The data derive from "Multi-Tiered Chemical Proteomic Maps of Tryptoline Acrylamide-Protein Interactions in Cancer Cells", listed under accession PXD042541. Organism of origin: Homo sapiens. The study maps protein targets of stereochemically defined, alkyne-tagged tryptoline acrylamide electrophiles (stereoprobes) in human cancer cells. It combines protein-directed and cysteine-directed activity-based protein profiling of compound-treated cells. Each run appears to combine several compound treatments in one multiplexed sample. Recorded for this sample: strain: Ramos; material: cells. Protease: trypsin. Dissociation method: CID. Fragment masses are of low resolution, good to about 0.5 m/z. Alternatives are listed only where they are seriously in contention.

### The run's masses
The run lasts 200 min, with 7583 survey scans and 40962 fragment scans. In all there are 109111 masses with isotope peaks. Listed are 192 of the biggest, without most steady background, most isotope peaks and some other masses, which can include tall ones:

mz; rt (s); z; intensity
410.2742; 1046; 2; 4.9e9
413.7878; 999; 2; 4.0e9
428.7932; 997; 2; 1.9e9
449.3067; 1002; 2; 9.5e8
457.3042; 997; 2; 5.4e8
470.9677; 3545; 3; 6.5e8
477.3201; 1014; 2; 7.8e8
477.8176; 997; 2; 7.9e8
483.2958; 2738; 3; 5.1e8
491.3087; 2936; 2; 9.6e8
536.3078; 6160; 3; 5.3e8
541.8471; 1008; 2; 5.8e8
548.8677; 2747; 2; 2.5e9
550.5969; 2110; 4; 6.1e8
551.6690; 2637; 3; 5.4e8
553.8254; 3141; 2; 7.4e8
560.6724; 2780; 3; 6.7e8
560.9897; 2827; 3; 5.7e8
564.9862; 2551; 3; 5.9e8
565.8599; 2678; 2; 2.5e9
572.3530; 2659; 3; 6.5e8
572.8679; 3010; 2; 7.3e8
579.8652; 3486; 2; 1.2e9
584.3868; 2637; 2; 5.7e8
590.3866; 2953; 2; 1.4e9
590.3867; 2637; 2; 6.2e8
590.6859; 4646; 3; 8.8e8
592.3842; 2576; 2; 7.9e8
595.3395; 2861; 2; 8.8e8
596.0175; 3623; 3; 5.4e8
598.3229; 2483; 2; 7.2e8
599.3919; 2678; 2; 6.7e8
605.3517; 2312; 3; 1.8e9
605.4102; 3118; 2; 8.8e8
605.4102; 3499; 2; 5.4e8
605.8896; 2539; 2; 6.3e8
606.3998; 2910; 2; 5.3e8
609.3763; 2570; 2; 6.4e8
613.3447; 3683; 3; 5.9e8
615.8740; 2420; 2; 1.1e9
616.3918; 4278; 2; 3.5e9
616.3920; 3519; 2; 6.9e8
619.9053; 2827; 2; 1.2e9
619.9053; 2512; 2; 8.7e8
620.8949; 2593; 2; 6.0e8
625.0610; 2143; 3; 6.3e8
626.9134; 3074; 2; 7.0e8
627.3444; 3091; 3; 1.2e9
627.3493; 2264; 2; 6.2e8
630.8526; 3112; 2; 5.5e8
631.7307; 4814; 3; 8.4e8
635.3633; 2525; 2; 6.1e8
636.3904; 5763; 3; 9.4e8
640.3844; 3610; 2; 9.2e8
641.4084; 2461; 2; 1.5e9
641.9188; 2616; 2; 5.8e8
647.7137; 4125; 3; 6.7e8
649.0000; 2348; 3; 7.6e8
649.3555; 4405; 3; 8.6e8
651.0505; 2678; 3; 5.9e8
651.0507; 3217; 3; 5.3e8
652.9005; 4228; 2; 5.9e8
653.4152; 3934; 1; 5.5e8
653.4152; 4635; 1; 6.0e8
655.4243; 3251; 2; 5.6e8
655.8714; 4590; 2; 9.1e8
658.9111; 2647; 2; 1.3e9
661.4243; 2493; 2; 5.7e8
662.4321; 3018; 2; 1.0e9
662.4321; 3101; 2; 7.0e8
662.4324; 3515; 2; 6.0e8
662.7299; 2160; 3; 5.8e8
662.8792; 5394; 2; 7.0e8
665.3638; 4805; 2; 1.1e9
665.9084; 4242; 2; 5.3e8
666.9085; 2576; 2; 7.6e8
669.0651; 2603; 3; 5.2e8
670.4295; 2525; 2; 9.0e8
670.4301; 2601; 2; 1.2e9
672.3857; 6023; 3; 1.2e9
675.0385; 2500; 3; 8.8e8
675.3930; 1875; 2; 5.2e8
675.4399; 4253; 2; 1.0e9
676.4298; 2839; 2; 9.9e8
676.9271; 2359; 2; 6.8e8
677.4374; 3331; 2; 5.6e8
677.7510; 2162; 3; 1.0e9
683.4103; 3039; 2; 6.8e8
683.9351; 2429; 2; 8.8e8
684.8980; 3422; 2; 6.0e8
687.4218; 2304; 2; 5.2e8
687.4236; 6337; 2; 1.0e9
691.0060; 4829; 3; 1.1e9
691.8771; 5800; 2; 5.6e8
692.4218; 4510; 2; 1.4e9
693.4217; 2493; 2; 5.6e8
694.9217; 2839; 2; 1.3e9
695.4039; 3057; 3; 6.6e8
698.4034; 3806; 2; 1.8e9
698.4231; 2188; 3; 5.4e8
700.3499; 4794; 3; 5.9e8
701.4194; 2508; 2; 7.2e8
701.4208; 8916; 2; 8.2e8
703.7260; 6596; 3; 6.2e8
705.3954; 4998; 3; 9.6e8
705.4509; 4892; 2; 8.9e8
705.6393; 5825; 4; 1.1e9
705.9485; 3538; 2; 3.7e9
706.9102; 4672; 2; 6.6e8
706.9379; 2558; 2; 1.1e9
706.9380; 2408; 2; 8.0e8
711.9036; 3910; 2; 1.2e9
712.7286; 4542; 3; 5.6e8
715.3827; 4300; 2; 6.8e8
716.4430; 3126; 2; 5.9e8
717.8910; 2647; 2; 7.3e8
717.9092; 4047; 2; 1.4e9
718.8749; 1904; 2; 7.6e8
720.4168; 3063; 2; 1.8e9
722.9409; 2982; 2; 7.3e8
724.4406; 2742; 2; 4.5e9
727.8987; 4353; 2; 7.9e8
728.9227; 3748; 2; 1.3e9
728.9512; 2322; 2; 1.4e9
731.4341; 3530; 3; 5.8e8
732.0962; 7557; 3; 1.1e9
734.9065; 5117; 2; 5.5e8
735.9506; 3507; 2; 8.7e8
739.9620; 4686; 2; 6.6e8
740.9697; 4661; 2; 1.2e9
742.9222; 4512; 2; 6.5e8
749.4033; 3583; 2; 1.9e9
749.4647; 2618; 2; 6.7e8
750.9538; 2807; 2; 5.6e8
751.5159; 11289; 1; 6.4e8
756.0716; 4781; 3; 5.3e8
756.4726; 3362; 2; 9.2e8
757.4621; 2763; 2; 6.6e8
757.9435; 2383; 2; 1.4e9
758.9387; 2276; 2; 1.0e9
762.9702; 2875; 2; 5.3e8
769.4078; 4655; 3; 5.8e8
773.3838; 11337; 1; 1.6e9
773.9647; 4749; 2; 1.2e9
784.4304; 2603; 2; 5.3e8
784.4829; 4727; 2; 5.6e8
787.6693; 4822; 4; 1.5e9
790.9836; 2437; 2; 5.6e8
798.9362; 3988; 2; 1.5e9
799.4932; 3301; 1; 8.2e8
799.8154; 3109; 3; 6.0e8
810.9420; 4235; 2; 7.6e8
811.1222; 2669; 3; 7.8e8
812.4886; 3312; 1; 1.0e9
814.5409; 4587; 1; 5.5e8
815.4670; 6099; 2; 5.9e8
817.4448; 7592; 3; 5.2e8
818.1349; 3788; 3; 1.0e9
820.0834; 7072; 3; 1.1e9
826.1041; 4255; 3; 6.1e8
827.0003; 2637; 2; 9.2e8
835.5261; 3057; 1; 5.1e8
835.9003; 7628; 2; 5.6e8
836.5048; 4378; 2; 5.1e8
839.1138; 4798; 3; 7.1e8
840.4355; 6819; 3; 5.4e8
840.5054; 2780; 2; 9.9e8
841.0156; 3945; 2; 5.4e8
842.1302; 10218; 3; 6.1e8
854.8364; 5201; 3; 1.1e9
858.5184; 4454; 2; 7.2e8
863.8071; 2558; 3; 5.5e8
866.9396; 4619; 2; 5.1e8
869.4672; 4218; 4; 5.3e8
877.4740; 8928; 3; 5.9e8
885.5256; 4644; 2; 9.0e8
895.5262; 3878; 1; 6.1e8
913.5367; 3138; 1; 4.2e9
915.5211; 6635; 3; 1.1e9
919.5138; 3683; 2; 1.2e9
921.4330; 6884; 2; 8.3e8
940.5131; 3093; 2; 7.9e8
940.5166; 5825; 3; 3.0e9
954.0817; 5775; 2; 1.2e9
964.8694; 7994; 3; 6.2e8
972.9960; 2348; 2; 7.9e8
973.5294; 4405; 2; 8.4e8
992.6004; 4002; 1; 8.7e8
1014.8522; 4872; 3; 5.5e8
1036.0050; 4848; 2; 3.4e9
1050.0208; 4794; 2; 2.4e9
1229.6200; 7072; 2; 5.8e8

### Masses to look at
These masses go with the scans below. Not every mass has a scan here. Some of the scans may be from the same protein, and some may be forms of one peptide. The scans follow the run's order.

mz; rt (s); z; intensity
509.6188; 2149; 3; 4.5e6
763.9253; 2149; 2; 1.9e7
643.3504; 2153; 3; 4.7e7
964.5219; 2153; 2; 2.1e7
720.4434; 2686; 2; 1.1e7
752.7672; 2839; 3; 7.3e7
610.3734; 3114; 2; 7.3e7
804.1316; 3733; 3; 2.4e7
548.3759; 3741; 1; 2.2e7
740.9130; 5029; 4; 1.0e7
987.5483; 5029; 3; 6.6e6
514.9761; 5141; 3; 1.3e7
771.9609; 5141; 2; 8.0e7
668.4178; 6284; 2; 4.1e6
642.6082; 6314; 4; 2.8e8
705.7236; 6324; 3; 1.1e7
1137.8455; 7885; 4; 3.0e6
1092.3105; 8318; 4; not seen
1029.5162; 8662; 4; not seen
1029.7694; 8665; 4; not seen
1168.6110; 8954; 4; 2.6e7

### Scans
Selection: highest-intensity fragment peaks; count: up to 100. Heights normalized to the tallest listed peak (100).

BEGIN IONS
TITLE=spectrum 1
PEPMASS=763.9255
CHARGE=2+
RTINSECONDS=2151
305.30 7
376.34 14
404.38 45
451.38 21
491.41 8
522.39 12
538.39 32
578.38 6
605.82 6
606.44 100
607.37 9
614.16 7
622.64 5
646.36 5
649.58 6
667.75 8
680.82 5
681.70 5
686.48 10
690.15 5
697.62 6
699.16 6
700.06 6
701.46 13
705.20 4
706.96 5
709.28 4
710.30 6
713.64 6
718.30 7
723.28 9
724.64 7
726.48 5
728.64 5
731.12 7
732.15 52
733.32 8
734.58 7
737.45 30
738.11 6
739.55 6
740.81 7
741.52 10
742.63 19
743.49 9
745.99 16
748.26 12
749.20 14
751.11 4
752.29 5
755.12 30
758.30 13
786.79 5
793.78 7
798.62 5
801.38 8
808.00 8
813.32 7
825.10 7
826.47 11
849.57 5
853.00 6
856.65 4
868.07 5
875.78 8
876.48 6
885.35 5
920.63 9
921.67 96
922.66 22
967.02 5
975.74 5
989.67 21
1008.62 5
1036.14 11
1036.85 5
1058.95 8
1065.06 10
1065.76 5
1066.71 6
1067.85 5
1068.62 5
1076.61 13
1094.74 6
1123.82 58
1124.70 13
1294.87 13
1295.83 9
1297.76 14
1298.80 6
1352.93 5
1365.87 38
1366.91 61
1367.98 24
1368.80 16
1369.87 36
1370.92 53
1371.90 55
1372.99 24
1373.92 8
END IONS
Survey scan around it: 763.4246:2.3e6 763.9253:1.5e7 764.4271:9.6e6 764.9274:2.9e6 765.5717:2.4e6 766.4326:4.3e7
Fragment matches: a1+ (376.34) | b1+ (404.38) | y1+ (451.38) | b2+ (491.41) | y2+ (538.39) | a3+ (578.38) | b3+ (606.44) | b3+ M+1 (607.37) | y3+ (701.46) | y4-NH3+ or a4+ (741.52) | p-H2O++ (755.12) | b5+ (826.47) | y5+ (921.67) | y5+ M+1 (922.66) | b6+ (989.67) | b7+ (1076.61) | y7+ (1123.82) | y7+ M+1 (1124.70)
Shortlist:
1. [TMTpro]-VSDYGYSK[TMTpro]: very strong
Protein: Meiosis regulator and mRNA stability factor 1 (MARF1, Q9Y4F3)

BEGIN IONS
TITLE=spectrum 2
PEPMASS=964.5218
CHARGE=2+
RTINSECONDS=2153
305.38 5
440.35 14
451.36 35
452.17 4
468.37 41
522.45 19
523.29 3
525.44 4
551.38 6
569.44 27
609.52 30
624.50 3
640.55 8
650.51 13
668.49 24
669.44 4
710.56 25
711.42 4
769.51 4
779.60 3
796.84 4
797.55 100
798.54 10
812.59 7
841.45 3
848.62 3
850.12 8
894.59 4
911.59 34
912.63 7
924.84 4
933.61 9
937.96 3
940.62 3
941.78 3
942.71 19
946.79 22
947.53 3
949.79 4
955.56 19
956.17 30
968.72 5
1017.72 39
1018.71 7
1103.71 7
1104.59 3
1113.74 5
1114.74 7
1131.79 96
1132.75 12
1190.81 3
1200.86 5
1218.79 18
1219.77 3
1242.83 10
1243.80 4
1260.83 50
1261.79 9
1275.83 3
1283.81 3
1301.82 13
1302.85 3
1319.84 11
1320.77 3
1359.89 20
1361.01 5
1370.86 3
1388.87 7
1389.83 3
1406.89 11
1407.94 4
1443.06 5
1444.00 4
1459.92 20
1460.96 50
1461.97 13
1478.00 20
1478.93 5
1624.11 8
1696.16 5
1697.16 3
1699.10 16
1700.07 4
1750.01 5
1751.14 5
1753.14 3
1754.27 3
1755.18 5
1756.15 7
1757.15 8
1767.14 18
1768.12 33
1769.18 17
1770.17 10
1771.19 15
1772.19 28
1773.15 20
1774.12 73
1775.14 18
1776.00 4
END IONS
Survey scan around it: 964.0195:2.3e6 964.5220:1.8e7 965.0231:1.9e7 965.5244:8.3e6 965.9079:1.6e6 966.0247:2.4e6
Fragment matches: a1+ (440.35) | y1+ (451.36) | y1+ M+1 (452.17) | b1+ (468.37) | y2+ (522.45) | y2+ M+1 (523.29) | b2-H2O+ (551.38) | b2+ (569.44) | y3+ (609.52) | a3+ (640.55) | b3-H2O+ (650.51) | b3+ (668.49) | b3+ M+1 (669.44) | y4+ (710.56) | y4+ M+1 (711.42) | a4+ (769.51) | y5+ or b4+ (797.55) | b5-NH3+ (894.59) | b5+ (911.59) | b5+ M+1 (912.63) | a6+ (940.62) | y6-H2O+ (942.71) | p-H2O++ (955.56) | b6+ (968.72) | y7+ (1017.72) | y7+ M+1 (1018.71) | a7+ (1103.71) | y8+ (1131.79) | y8+ M+1 (1132.75) | a8+ (1190.81) | b8+ (1218.79) | b8+ M+1 (1219.77) | y9-H2O+ (1242.83) | y9+ (1260.83) | y9+ M+1 (1261.79) | b9-H2O+ (1301.82) | b9+ (1319.84) | b9+ M+1 (1320.77) | y10+ (1359.89) | y10+ M+1 (1361.01) | b10-H2O+ (1388.87) | b10+ (1406.89) | b10+ M+1 (1407.94) | y11+ (1460.96) | y11+ M+1 (1461.97)
Shortlist:
1. [TMTpro]-YTVENGYSTSAK[TMTpro]: very strong
Protein: DNA polymerase delta catalytic subunit (POLD1, P28340)

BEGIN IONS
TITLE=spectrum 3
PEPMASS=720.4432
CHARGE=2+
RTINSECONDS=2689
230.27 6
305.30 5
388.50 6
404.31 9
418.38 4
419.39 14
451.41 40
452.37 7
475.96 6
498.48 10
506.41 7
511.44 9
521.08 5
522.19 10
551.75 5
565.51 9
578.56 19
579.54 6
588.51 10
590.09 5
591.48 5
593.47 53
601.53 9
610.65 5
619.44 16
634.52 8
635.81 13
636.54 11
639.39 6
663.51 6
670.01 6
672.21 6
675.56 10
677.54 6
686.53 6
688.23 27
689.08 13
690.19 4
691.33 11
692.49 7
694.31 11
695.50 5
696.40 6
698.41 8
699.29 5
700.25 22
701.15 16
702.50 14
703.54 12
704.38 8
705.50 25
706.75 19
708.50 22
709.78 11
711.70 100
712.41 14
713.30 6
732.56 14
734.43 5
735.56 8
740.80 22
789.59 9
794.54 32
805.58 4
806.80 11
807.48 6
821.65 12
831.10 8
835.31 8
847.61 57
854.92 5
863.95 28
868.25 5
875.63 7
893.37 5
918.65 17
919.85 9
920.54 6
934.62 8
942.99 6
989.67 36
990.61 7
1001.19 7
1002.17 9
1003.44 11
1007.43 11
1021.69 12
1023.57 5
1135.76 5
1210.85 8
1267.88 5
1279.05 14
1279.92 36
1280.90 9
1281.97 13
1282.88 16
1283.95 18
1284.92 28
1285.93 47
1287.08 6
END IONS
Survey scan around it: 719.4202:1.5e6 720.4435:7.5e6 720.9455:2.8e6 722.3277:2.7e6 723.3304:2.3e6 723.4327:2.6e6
Fragment matches: b1+ (419.39) | y1+ (451.41) | y1+ M+1 (452.37) | b2+ (506.41) | y7++ (511.44) | a3+ (591.48) | y3+ (593.47) | b3-H2O+ (601.53) | b3+ (619.44) | y4+ (708.50) | p-H2O++ (711.70) | b4+ (732.56) | y5+ (821.65) | b5+ (847.61) | b6+ (918.65) | b6+ M+1 (919.85) | y6+ (934.62) | b7+ (989.67) | b7+ M+1 (990.61) | y7+ (1021.69)
Shortlist:
1. [TMTpro]-NSIIDAAK[TMTpro]: very strong
Protein: Meiosis regulator and mRNA stability factor 1 (MARF1, Q9Y4F3)

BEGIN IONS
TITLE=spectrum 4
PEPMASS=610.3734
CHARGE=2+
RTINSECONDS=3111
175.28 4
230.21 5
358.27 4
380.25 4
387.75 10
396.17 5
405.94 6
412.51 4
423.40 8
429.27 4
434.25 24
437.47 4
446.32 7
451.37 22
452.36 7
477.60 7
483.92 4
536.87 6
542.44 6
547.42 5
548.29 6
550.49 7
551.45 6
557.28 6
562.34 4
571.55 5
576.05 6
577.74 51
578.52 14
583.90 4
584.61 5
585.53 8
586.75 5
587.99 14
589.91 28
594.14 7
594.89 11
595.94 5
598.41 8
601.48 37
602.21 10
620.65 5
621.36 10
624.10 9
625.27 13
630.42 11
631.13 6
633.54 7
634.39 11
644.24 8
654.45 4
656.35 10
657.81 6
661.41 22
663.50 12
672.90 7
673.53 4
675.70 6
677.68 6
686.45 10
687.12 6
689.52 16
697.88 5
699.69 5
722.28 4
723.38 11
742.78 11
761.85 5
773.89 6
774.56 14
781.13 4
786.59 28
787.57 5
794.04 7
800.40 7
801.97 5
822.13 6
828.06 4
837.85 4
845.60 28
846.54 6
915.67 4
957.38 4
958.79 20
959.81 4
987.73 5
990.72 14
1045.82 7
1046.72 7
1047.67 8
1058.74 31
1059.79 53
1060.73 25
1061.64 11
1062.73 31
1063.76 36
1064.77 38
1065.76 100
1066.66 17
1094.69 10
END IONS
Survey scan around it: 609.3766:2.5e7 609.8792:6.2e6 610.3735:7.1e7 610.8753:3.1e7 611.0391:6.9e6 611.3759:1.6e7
Fragment matches: y1+ (175.28) | y3-NH3+ (358.27) | b1+ (434.25) | y4+ (446.32) | y5-NH3+ (542.44) | b2+ (547.42) | p-H2O++ (601.48) | a3+ (633.54) | b3+ (661.41) | y6+ (673.53) | b4+ (774.56) | y7+ (786.59) | y7+ M+1 (787.57) | b5+ (845.60) | b5+ M+1 (846.54) | b6+ (958.79) | b6+ M+1 (959.81) | b7+ (1045.82)
Shortlist:
1. [TMTpro]-ELNLAISR: strong
Protein: DNA polymerase delta catalytic subunit (POLD1, P28340)

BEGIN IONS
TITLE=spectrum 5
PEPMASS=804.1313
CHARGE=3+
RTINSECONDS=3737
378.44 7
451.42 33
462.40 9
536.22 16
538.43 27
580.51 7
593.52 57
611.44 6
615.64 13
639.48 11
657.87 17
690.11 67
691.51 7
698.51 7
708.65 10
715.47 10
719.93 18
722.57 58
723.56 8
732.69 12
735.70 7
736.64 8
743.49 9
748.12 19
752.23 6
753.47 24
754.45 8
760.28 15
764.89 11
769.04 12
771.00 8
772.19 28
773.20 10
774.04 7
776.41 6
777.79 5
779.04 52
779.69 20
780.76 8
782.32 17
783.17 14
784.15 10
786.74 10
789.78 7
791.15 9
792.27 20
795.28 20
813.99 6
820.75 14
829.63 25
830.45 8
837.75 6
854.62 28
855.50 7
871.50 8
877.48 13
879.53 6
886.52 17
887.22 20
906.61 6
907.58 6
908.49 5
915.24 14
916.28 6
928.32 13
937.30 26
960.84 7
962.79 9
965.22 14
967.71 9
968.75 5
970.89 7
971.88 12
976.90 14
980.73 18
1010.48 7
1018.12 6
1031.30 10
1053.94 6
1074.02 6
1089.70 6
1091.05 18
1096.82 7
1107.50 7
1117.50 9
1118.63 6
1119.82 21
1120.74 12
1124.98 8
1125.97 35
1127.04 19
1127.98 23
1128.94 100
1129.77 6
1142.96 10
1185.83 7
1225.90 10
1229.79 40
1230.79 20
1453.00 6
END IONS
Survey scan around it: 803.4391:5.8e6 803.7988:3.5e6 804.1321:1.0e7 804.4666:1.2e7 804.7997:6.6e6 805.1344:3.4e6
Fragment matches: y1+ (451.42) | b3++ (462.40) | b4++ (536.22) | y2+ (538.43) | b5++ (593.52) | y3+ (639.48) | b6++ (657.87) | b7++ (722.57) | y4+ (753.47) | y4+ M+1 (754.45) | b8++ (779.04) | b9-H2O++ (820.75) | b9++ (829.63) | y5+ (854.62) | y5+ M+1 (855.50) | b10++ (886.52) | b3-NH3+ (906.61) | b11++ (937.30) | y6+ (967.71) | y6+ M+1 (968.75) | b12++ (980.73) | y7+ (1096.82) | b5+ (1185.83) | y8+ (1225.90)
Shortlist:
1. [TMTpro]-K[TMTpro]SVFDEELTNTSK[TMTpro]: very strong
Protein: Probable ATP-dependent RNA helicase DDX27 (DDX27, Q96GQ7)

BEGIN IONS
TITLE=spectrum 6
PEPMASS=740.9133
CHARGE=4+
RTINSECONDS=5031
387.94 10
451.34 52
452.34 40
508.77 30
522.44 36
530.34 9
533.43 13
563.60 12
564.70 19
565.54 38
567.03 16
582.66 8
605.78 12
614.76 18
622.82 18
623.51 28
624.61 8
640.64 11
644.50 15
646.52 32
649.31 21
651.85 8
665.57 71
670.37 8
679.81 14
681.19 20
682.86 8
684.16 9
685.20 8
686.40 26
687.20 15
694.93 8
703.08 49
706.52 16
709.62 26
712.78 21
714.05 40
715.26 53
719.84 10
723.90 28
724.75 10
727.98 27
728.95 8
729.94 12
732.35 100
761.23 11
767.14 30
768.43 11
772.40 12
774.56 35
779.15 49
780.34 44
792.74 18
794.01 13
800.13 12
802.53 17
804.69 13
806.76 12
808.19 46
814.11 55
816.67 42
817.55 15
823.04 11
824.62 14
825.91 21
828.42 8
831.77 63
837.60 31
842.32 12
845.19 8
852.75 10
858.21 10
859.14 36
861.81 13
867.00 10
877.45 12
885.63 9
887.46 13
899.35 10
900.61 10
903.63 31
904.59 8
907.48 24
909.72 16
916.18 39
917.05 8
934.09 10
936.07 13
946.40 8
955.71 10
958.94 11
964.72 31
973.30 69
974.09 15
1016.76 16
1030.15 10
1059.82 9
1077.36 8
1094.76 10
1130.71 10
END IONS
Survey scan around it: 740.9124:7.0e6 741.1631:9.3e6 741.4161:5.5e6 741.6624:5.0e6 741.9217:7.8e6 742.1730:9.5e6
Fragment matches: y1+ (451.34) | y2+ (522.44) | b2+ (533.43) | y8++ (565.54) | y3+ (623.51) | y3+ M+1 (624.61) | b3+ (646.52) | y10++ (665.57) | y11++ (715.26) | b10++ (767.14) | b4+ (774.56) | y12++ (779.15) | b11++ (816.67) | y13++ (859.14) | b12++ (867.00) | b5+ (903.63) | y14++ (916.18) | y15++ (973.30) | b6+ (1016.76) | b16++ (1077.36) | b7+ (1130.71)
Shortlist:
1. [TMTpro]-EVIQELNNC[Carbamidomethyl]QVTVAHINATAK[TMTpro]: very strong
Protein: Meiosis regulator and mRNA stability factor 1 (MARF1, Q9Y4F3)

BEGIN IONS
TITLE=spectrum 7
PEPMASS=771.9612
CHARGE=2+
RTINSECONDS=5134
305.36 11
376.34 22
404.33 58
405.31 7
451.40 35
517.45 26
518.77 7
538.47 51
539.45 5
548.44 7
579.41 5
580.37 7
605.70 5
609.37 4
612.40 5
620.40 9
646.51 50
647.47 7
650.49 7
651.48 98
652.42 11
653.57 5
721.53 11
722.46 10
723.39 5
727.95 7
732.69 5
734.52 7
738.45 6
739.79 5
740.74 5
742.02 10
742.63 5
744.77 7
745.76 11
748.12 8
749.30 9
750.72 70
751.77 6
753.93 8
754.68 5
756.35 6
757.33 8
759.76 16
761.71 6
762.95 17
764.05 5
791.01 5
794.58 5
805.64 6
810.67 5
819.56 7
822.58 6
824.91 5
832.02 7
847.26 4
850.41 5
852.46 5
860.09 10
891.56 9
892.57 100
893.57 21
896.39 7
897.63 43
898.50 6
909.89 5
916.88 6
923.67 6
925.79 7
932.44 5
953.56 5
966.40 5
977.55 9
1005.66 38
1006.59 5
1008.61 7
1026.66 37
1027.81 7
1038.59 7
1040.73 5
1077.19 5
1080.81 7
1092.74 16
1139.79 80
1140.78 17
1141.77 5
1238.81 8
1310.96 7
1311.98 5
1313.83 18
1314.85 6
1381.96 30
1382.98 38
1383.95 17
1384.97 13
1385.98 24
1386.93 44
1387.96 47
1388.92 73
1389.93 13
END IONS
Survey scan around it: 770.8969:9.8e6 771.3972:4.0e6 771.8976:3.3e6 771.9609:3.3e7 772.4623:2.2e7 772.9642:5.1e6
Fragment matches: a1+ (376.34) | b1+ (404.33) | b1+ M+1 (405.31) | y1+ (451.40) | b2+ (517.45) | y2+ (538.47) | y2+ M+1 (539.45) | b3+ (646.51) | b3+ M+1 (647.47) | y3+ (651.48) | y3+ M+1 (652.42) | p-H2O++ (762.95) | b5+ (892.57) | b5+ M+1 (893.57) | y5+ (897.63) | y5+ M+1 (898.50) | b6+ (1005.66) | b6+ M+1 (1006.59) | y6-H2O+ (1008.61) | y6+ (1026.66) | y6+ M+1 (1027.81) | b7+ (1092.74) | y7+ (1139.79) | y7+ M+1 (1140.78)
Shortlist:
1. [TMTpro]-VLEMDISK[TMTpro]: very strong
Protein: Serine protease FAM111B (FAM111B, Q6SJ93)

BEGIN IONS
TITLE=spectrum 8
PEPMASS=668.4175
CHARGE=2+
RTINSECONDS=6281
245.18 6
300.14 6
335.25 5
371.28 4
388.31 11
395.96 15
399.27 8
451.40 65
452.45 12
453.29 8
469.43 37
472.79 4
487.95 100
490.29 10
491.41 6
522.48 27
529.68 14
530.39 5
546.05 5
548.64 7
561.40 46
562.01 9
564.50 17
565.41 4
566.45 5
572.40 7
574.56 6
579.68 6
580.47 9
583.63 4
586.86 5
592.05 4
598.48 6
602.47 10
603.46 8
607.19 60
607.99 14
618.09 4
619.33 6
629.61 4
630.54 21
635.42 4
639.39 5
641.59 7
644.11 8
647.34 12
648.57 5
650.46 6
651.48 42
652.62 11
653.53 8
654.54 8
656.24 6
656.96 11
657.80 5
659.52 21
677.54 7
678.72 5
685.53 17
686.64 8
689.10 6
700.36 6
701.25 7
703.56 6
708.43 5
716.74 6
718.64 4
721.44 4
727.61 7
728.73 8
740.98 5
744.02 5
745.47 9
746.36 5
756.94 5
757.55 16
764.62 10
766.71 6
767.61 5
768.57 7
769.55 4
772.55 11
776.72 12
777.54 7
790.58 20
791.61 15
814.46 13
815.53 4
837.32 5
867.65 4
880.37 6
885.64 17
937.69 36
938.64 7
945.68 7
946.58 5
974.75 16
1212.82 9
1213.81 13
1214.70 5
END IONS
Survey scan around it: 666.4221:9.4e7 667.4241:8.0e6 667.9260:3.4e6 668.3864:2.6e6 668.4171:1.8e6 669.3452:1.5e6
Fragment matches: y1+ (451.40) | y1+ M+1 (452.45) | y6++ (487.95) | y2+ (522.48) | y7++ (561.40) | b5+ (572.40) | y3+ (651.48) | y3+ M+1 (652.62) | p-H2O++ (659.52) | b6+ (685.53) | b6+ M+1 (686.64) | y4+ (764.62) | b7+ (814.46) | b7+ M+1 (815.53) | b8-H2O+ (867.65) | b8+ (885.64) | y6+ (974.75)
Shortlist:
1. TLFPLIEAK[TMTpro]: very strong
Protein: X-ray repair cross-complementing protein 5 (XRCC5, P13010)

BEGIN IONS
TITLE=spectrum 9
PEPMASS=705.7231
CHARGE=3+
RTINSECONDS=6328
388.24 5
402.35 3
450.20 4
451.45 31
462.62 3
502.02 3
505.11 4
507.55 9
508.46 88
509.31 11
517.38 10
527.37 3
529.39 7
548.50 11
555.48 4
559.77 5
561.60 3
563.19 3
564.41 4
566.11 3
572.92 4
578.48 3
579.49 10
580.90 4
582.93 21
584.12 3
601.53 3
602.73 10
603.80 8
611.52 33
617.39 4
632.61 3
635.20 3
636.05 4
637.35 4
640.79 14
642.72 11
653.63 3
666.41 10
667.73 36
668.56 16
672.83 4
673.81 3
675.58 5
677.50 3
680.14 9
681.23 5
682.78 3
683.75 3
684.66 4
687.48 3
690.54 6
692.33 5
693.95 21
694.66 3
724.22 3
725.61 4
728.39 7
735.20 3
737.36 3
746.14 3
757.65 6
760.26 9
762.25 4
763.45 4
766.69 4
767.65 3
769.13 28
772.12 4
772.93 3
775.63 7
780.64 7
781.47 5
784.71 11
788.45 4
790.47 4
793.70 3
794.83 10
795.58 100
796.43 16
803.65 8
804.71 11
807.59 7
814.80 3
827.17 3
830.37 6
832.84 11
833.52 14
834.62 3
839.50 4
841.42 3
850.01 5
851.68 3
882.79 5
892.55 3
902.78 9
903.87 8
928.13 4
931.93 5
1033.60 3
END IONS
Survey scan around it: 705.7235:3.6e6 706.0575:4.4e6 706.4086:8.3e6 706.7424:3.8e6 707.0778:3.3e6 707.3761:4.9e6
Fragment matches: y1+ (451.45) | y2+ (508.46) | y2+ M+1 (509.31) | b7++ (517.38) | a3+ (548.50) | y3+ (579.49) | b8++ (582.93) | b9++ (611.52) | y4+ (666.41) | b10++ (667.73) | b12++ (769.13) | b13-H2O++ (795.58) | b5+ (803.65) | b13++ (804.71) | b7+ (1033.60)
Shortlist:
1. [TMTpro]-AEAQVVMMGLDSAGK[TMTpro]: very strong
Protein: ADP-ribosylation factor-like protein 11 (ARL11, Q969Q4)

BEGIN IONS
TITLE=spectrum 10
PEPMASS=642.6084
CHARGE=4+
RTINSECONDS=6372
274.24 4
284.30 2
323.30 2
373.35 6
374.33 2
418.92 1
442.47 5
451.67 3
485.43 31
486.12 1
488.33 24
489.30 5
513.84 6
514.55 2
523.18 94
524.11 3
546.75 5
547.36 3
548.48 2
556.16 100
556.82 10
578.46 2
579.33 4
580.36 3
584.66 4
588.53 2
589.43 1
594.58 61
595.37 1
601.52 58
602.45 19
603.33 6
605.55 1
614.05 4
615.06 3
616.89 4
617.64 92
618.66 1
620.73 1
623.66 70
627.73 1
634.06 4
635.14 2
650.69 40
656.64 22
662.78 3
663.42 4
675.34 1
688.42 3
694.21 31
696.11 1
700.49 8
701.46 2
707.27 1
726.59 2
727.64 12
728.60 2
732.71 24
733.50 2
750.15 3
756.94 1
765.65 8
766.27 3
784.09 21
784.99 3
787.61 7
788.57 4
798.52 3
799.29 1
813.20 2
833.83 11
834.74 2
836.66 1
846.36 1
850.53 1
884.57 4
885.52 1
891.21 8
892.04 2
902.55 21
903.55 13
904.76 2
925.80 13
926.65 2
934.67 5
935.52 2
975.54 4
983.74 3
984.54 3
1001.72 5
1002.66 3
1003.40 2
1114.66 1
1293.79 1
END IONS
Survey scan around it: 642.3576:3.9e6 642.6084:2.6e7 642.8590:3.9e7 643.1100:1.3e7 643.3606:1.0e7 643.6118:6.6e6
Fragment matches: no ion series assigned
Shortlist: unassigned

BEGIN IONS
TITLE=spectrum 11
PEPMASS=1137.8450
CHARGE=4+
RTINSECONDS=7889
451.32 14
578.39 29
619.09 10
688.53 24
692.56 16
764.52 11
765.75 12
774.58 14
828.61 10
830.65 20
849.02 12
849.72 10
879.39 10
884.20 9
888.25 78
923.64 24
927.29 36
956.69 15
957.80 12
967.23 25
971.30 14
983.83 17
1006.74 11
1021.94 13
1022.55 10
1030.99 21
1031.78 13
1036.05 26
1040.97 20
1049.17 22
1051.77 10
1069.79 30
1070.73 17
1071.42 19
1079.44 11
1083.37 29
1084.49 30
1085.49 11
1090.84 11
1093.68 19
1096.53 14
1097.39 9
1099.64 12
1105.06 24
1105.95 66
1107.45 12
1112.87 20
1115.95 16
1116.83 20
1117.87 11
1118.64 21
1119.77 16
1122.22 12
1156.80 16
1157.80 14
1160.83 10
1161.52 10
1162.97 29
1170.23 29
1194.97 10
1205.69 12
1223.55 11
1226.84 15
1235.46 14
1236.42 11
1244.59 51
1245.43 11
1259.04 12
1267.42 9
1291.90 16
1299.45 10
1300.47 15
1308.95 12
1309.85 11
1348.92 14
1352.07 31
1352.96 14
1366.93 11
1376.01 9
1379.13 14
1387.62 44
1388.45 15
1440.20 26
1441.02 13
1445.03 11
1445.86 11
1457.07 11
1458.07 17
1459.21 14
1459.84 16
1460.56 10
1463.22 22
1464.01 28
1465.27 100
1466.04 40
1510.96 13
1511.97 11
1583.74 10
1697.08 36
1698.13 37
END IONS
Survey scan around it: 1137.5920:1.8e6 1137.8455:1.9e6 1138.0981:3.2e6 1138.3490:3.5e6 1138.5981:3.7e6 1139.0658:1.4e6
Fragment matches: y1+ (451.32) | b7++ (619.09) | b8++ (692.56) | y4+ (774.58) | b10++ (830.65) | b11++ (888.25) | b12++ (923.64) | y13++ (927.29) | b13++ (967.23) | b14++ (1030.99) | b4+ (1051.77) | y16++ (1105.06) | b16++ (1170.23) | y18++ or y8+ (1244.59) | b18++ (1291.90) | y20++ (1352.07) | y9+ (1376.01) | y21++ (1387.62) | y22++ (1445.03) | b21++ (1465.27)
Shortlist:
1. [TMTpro]-K[TMTpro]GQEAGGFFEDASQYDENLSFQDMNLSRPLLK[TMTpro] selected as M+1: weak
2. [TMTpro]-K[TMTpro]GQEAGGFFEDASQYDEN[Deamidated]LSFQDMNLSRPLLK[TMTpro]: very weak
3. [TMTpro]-K[TMTpro]GQEAGGFFEDASQYDENLSFQ[Deamidated]DMNLSRPLLK[TMTpro]: very weak
4. [TMTpro]-K[TMTpro]GQEAGGFFEDASQYDENLSFQDMN[Deamidated]LSRPLLK[TMTpro]: very weak
Protein: Probable ATP-dependent RNA helicase DDX27 (DDX27, Q96GQ7)

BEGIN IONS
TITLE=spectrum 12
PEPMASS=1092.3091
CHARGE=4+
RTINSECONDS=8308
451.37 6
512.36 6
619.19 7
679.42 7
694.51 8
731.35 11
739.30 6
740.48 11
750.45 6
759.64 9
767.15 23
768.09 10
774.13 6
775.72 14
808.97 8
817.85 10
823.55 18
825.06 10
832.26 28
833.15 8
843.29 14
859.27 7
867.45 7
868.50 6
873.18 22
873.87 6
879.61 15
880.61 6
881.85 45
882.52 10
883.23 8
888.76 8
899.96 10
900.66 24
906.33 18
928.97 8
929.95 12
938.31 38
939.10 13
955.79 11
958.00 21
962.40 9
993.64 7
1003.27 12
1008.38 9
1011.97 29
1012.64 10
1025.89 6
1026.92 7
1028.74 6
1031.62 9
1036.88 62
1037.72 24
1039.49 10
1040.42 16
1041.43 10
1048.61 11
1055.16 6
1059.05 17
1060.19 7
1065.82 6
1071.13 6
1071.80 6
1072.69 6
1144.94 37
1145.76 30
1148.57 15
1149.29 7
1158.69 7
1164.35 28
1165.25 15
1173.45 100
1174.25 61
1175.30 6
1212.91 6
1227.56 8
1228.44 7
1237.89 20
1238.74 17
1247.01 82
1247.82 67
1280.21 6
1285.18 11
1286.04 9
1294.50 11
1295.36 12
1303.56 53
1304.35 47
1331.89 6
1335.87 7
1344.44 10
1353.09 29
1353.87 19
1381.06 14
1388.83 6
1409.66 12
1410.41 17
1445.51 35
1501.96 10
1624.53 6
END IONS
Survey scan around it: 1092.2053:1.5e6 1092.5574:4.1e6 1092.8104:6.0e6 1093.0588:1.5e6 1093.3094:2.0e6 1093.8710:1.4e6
Fragment matches: y4+ (512.36) | y12++ (694.51) | y6+ (739.30) | b11++ (775.72) | b12++ (832.26) | y7+ (867.45) | b13++ (881.85) | y16++ (899.96) | b14++ (938.31) | y18++ (1008.38) | y19++ (1036.88) | b16++ (1040.42) | y21++ (1144.94) | b18++ (1148.57) | y9+ (1158.69) | y22++ (1173.45) | y23++ (1247.01) | y24++ (1303.56) | y25++ (1353.09) | y26++ (1409.66)
Shortlist:
1. QVFAENK[TMTpro]DEIALVLFGTDGTDNPLSGGDQYQNITVHR: strong
Protein: X-ray repair cross-complementing protein 5 (XRCC5, P13010)

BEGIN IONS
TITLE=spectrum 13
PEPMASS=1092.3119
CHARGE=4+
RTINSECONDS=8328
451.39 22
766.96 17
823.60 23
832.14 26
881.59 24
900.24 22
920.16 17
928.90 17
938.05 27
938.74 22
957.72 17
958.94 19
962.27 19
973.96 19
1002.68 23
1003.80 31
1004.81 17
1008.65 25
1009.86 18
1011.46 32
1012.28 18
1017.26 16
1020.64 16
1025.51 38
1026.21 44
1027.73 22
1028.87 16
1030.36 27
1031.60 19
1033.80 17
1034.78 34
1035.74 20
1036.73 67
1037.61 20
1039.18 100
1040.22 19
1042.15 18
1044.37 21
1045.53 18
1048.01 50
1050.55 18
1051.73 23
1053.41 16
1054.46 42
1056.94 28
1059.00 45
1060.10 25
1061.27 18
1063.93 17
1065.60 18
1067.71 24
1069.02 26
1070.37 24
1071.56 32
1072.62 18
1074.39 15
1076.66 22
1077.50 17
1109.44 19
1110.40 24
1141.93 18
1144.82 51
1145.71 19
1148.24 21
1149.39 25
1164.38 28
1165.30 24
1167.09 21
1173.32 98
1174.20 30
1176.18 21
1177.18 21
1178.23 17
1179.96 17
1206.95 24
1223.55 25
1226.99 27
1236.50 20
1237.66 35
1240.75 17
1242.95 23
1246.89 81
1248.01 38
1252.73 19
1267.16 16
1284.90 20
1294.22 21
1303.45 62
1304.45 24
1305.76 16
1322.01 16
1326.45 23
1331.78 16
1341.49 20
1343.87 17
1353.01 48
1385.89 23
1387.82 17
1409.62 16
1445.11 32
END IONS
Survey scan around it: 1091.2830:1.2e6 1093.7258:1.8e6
Same precursor as scan 12 and at about the same time. Shared peaks include scan 12's b14++, b18++, y19++, y21++, y22++, y23++, y24++ and y25++.
Fragment matches: b12++ (832.14) | b13++ (881.59) | b14++ (938.05) | b15++ (1011.46) | y8+ (1030.36) | y19++ (1036.73) | y21++ (1144.82) | b18++ (1148.24) | y22++ (1173.32) | y23++ (1246.89) | b21++ (1284.90) | y24++ (1303.45) | y25++ (1353.01) | y12+ (1387.82) | y27++ (1445.11)
Shortlist:
1. QVFAENK[TMTpro]DEIALVLFGTDGTDNPLSGGDQYQNITVHR: weak
Protein: X-ray repair cross-complementing protein 5 (XRCC5, P13010), if the peptide is right

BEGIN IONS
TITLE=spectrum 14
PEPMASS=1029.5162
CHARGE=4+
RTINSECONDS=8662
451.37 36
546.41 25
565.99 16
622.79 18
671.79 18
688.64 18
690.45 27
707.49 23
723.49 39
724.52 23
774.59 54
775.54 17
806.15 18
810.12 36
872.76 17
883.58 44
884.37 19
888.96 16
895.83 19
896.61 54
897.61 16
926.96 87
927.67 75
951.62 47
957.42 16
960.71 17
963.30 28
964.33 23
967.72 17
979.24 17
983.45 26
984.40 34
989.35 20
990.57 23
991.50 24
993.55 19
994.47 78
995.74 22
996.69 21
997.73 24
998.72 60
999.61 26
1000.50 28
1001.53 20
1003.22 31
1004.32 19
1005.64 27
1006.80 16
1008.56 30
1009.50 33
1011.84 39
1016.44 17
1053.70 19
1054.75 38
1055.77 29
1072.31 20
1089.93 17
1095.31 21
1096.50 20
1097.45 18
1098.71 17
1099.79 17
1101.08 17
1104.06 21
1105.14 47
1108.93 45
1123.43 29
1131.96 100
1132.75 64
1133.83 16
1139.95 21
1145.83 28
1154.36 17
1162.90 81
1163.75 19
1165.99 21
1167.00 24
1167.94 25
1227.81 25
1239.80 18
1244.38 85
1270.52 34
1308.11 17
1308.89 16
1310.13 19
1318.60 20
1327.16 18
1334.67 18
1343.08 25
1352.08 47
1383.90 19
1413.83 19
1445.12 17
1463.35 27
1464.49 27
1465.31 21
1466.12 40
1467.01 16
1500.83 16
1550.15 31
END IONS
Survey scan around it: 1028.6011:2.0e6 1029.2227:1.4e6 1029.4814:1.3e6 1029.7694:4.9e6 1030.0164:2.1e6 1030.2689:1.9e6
Fragment matches: y1+ (451.37) | y2-H2O+ (546.41) | b4+ (690.45) | y4+ (774.59) | y4+ M+1 (775.54) | y11++ (810.12) | y12++ (883.58) | b7+ (951.62) | b16-H2O++ (1009.50) | b8+ (1098.71) | y16++ (1105.14) | b18++ (1131.96) | y17++ (1162.90) | y8-NH3+ or b9+ (1227.81) | y18++ (1244.38) | y20++ (1352.08) | b11+ (1413.83) | y22++ (1445.12) | b12+ (1500.83) | b25++ (1550.15)
Shortlist:
1. [TMTpro]-GQEAGGFFEDASQYDENLSFQDMNLSRPLLK[TMTpro]: very strong
Protein: Probable ATP-dependent RNA helicase DDX27 (DDX27, Q96GQ7)

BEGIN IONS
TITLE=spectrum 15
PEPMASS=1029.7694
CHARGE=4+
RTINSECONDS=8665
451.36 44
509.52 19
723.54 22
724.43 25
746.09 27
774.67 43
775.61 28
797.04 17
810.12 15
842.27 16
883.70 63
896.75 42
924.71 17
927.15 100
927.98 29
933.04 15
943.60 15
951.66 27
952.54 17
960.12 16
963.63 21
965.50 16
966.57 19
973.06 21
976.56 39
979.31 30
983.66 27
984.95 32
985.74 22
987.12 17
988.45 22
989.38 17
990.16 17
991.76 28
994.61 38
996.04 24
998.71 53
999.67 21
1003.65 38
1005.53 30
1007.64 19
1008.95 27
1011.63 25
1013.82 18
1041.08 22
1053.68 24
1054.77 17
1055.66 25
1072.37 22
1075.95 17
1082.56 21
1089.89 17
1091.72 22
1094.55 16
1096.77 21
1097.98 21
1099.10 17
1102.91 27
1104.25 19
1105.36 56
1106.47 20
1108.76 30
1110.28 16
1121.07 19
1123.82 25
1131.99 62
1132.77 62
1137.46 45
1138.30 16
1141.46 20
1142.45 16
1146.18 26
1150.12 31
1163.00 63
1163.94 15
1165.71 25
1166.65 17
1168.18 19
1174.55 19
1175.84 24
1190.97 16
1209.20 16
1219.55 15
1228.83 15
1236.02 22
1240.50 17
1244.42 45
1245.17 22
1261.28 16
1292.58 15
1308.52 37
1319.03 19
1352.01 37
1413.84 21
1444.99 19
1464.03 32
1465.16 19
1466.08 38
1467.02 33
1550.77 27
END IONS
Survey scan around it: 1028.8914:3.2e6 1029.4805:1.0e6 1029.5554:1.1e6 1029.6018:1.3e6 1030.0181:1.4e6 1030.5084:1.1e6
Fragment matches: y1+ (451.36) | y4+ (774.67) | y12++ (883.70) | y13++ (927.15) | b7+ (951.66) | b7+ M+1 (952.54) | y16++ (1105.36) | b18++ (1131.99) | y17++ (1163.00) | b19++ (1175.84) | y18++ (1244.42) | y19++ (1308.52) | y20++ (1352.01) | b11+ (1413.84) | y22++ (1444.99)
Shortlist:
1. [TMTpro]-GQEAGGFFEDASQYDENLSFQDMNLSRPLLK[TMTpro] selected as M+1: moderate
2. [TMTpro]-GQEAGGFFEDASQYDEN[Deamidated]LSFQDMNLSRPLLK[TMTpro]: very weak
Either deamidation, or the instrument picked a heavier isotope.
Protein: Probable ATP-dependent RNA helicase DDX27 (DDX27, Q96GQ7)

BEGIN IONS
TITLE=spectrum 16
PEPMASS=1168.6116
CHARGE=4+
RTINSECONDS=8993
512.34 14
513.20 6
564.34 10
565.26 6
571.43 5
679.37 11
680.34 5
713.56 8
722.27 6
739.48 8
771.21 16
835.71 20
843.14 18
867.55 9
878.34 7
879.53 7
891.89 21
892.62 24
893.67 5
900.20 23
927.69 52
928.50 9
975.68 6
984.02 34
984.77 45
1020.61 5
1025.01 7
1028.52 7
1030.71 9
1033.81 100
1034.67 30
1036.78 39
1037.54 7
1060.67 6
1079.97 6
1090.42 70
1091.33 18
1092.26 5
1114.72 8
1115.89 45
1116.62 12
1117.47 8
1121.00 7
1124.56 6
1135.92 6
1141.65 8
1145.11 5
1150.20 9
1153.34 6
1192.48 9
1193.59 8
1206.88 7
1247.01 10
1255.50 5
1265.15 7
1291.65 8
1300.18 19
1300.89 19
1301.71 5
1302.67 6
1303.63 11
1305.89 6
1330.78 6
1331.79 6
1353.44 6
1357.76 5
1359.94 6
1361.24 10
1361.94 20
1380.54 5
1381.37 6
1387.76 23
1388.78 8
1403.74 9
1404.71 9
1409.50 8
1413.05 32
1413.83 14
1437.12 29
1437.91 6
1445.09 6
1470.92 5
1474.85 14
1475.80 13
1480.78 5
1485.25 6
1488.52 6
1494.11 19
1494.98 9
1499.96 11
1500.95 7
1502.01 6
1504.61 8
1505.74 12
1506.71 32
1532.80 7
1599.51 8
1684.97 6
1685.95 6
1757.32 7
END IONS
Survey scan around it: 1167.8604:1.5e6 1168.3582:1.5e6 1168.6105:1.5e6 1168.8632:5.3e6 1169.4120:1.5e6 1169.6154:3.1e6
Compared with scan 12, the neutral mass is about 305.21 Da heavier. Shared peaks include scan 12's y4+, y6+, y7+, y19++, y21++, y23++, y24++ and y25++. Moved by the same mass, divided by the ion's charge: that scan's b14++ to 1090.42.
Fragment matches: y4+ (512.34) | y4+ M+1 (513.20) | b3+ (679.37) | b3+ M+1 (680.34) | b7++ (713.56) | y6+ (739.48) | b8++ (771.21) | b9++ (835.71) | y15++ (843.14) | y7+ (867.55) | b11++ (927.69) | b12++ (984.02) | y8+ (1030.71) | b13++ (1033.81) | y19++ (1036.78) | b14++ (1090.42) | y9-NH3+ (1141.65) | y21++ (1145.11) | b16++ (1192.48) | y23++ (1247.01) | b18++ (1300.18) | y24++ (1303.63) | y11+ (1330.78) | y25++ (1353.44) | y12+ (1387.76) | y12+ M+1 (1388.78) | b21++ (1437.12) | y13+ (1474.85) | y13+ M+1 (1475.80) | b36+++ (1499.96) | b24++ (1599.51) | y15+ (1684.97) | y15+ M+1 (1685.95) | b28++ (1757.32)
Shortlist:
1. [TMTpro]-QVFAENK[TMTpro]DEIALVLFGTDGTDN[Deamidated]PLSGGDQYQNITVHR: weak
2. [TMTpro]-QVFAENK[TMTpro]DEIALVLFGTDGTDNPLSGGDQYQNITVHR selected as M+1: very weak
Either deamidation, or the instrument picked a heavier isotope.
Protein: X-ray repair cross-complementing protein 5 (XRCC5, P13010)

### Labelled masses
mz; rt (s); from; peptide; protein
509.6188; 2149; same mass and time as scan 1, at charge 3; [TMTpro]-VSDYGYSK[TMTpro]; MARF1
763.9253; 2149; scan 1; [TMTpro]-VSDYGYSK[TMTpro]; MARF1
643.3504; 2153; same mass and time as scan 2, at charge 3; [TMTpro]-YTVENGYSTSAK[TMTpro]; POLD1
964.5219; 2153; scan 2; [TMTpro]-YTVENGYSTSAK[TMTpro]; POLD1
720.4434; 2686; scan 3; [TMTpro]-NSIIDAAK[TMTpro]; MARF1
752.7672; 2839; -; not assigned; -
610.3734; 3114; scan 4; [TMTpro]-ELNLAISR; POLD1
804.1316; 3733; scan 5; [TMTpro]-K[TMTpro]SVFDEELTNTSK[TMTpro]; DDX27
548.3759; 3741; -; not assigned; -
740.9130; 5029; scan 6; [TMTpro]-EVIQELNNC[Carbamidomethyl]QVTVAHINATAK[TMTpro]; MARF1
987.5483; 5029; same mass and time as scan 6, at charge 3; [TMTpro]-EVIQELNNC[Carbamidomethyl]QVTVAHINATAK[TMTpro]; MARF1
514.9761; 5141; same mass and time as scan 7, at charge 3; [TMTpro]-VLEMDISK[TMTpro]; FAM111B
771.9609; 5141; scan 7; [TMTpro]-VLEMDISK[TMTpro]; FAM111B
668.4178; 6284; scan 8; TLFPLIEAK[TMTpro]; XRCC5
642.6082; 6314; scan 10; not assigned; -
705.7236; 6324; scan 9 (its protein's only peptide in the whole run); [TMTpro]-AEAQVVMMGLDSAGK[TMTpro]; ARL11 (rests on one peptide)
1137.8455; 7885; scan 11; [TMTpro]-K[TMTpro]GQEAGGFFEDASQYDENLSFQDMNLSRPLLK[TMTpro] selected as M+1 (modification uncertain); DDX27
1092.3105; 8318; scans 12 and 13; QVFAENK[TMTpro]DEIALVLFGTDGTDNPLSGGDQYQNITVHR; XRCC5
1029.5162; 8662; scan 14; [TMTpro]-GQEAGGFFEDASQYDENLSFQDMNLSRPLLK[TMTpro]; DDX27
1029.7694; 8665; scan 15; [TMTpro]-GQEAGGFFEDASQYDENLSFQDMNLSRPLLK[TMTpro] selected as M+1 (uncertain); DDX27
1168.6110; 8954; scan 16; [TMTpro]-QVFAENK[TMTpro]DEIALVLFGTDGTDN[Deamidated]PLSGGDQYQNITVHR (uncertain); XRCC5

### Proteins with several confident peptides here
- Scans 1, 3 and 6: 3 peptides of Meiosis regulator and mRNA stability factor 1 (MARF1, Q9Y4F3). These scans cover residues 281-288, 402-422 and 1138-1145 of its 1742 residues.
- Scans 2 and 4: 2 peptides of DNA polymerase delta catalytic subunit (POLD1, P28340). These scans cover residues 167-174 and 739-750 of its 1107 residues.
- Scans 5, 11, 14 and 15: 3 peptides of Probable ATP-dependent RNA helicase DDX27 (DDX27, Q96GQ7). These scans cover residues 169-200 and 714-726 of its 765 residues.
- Scans 8, 12 and 16: 2 peptides of X-ray repair cross-complementing protein 5 (XRCC5, P13010). These scans cover residues 45-81 and 535-543 of its 732 residues. Scan 13 may belong here too.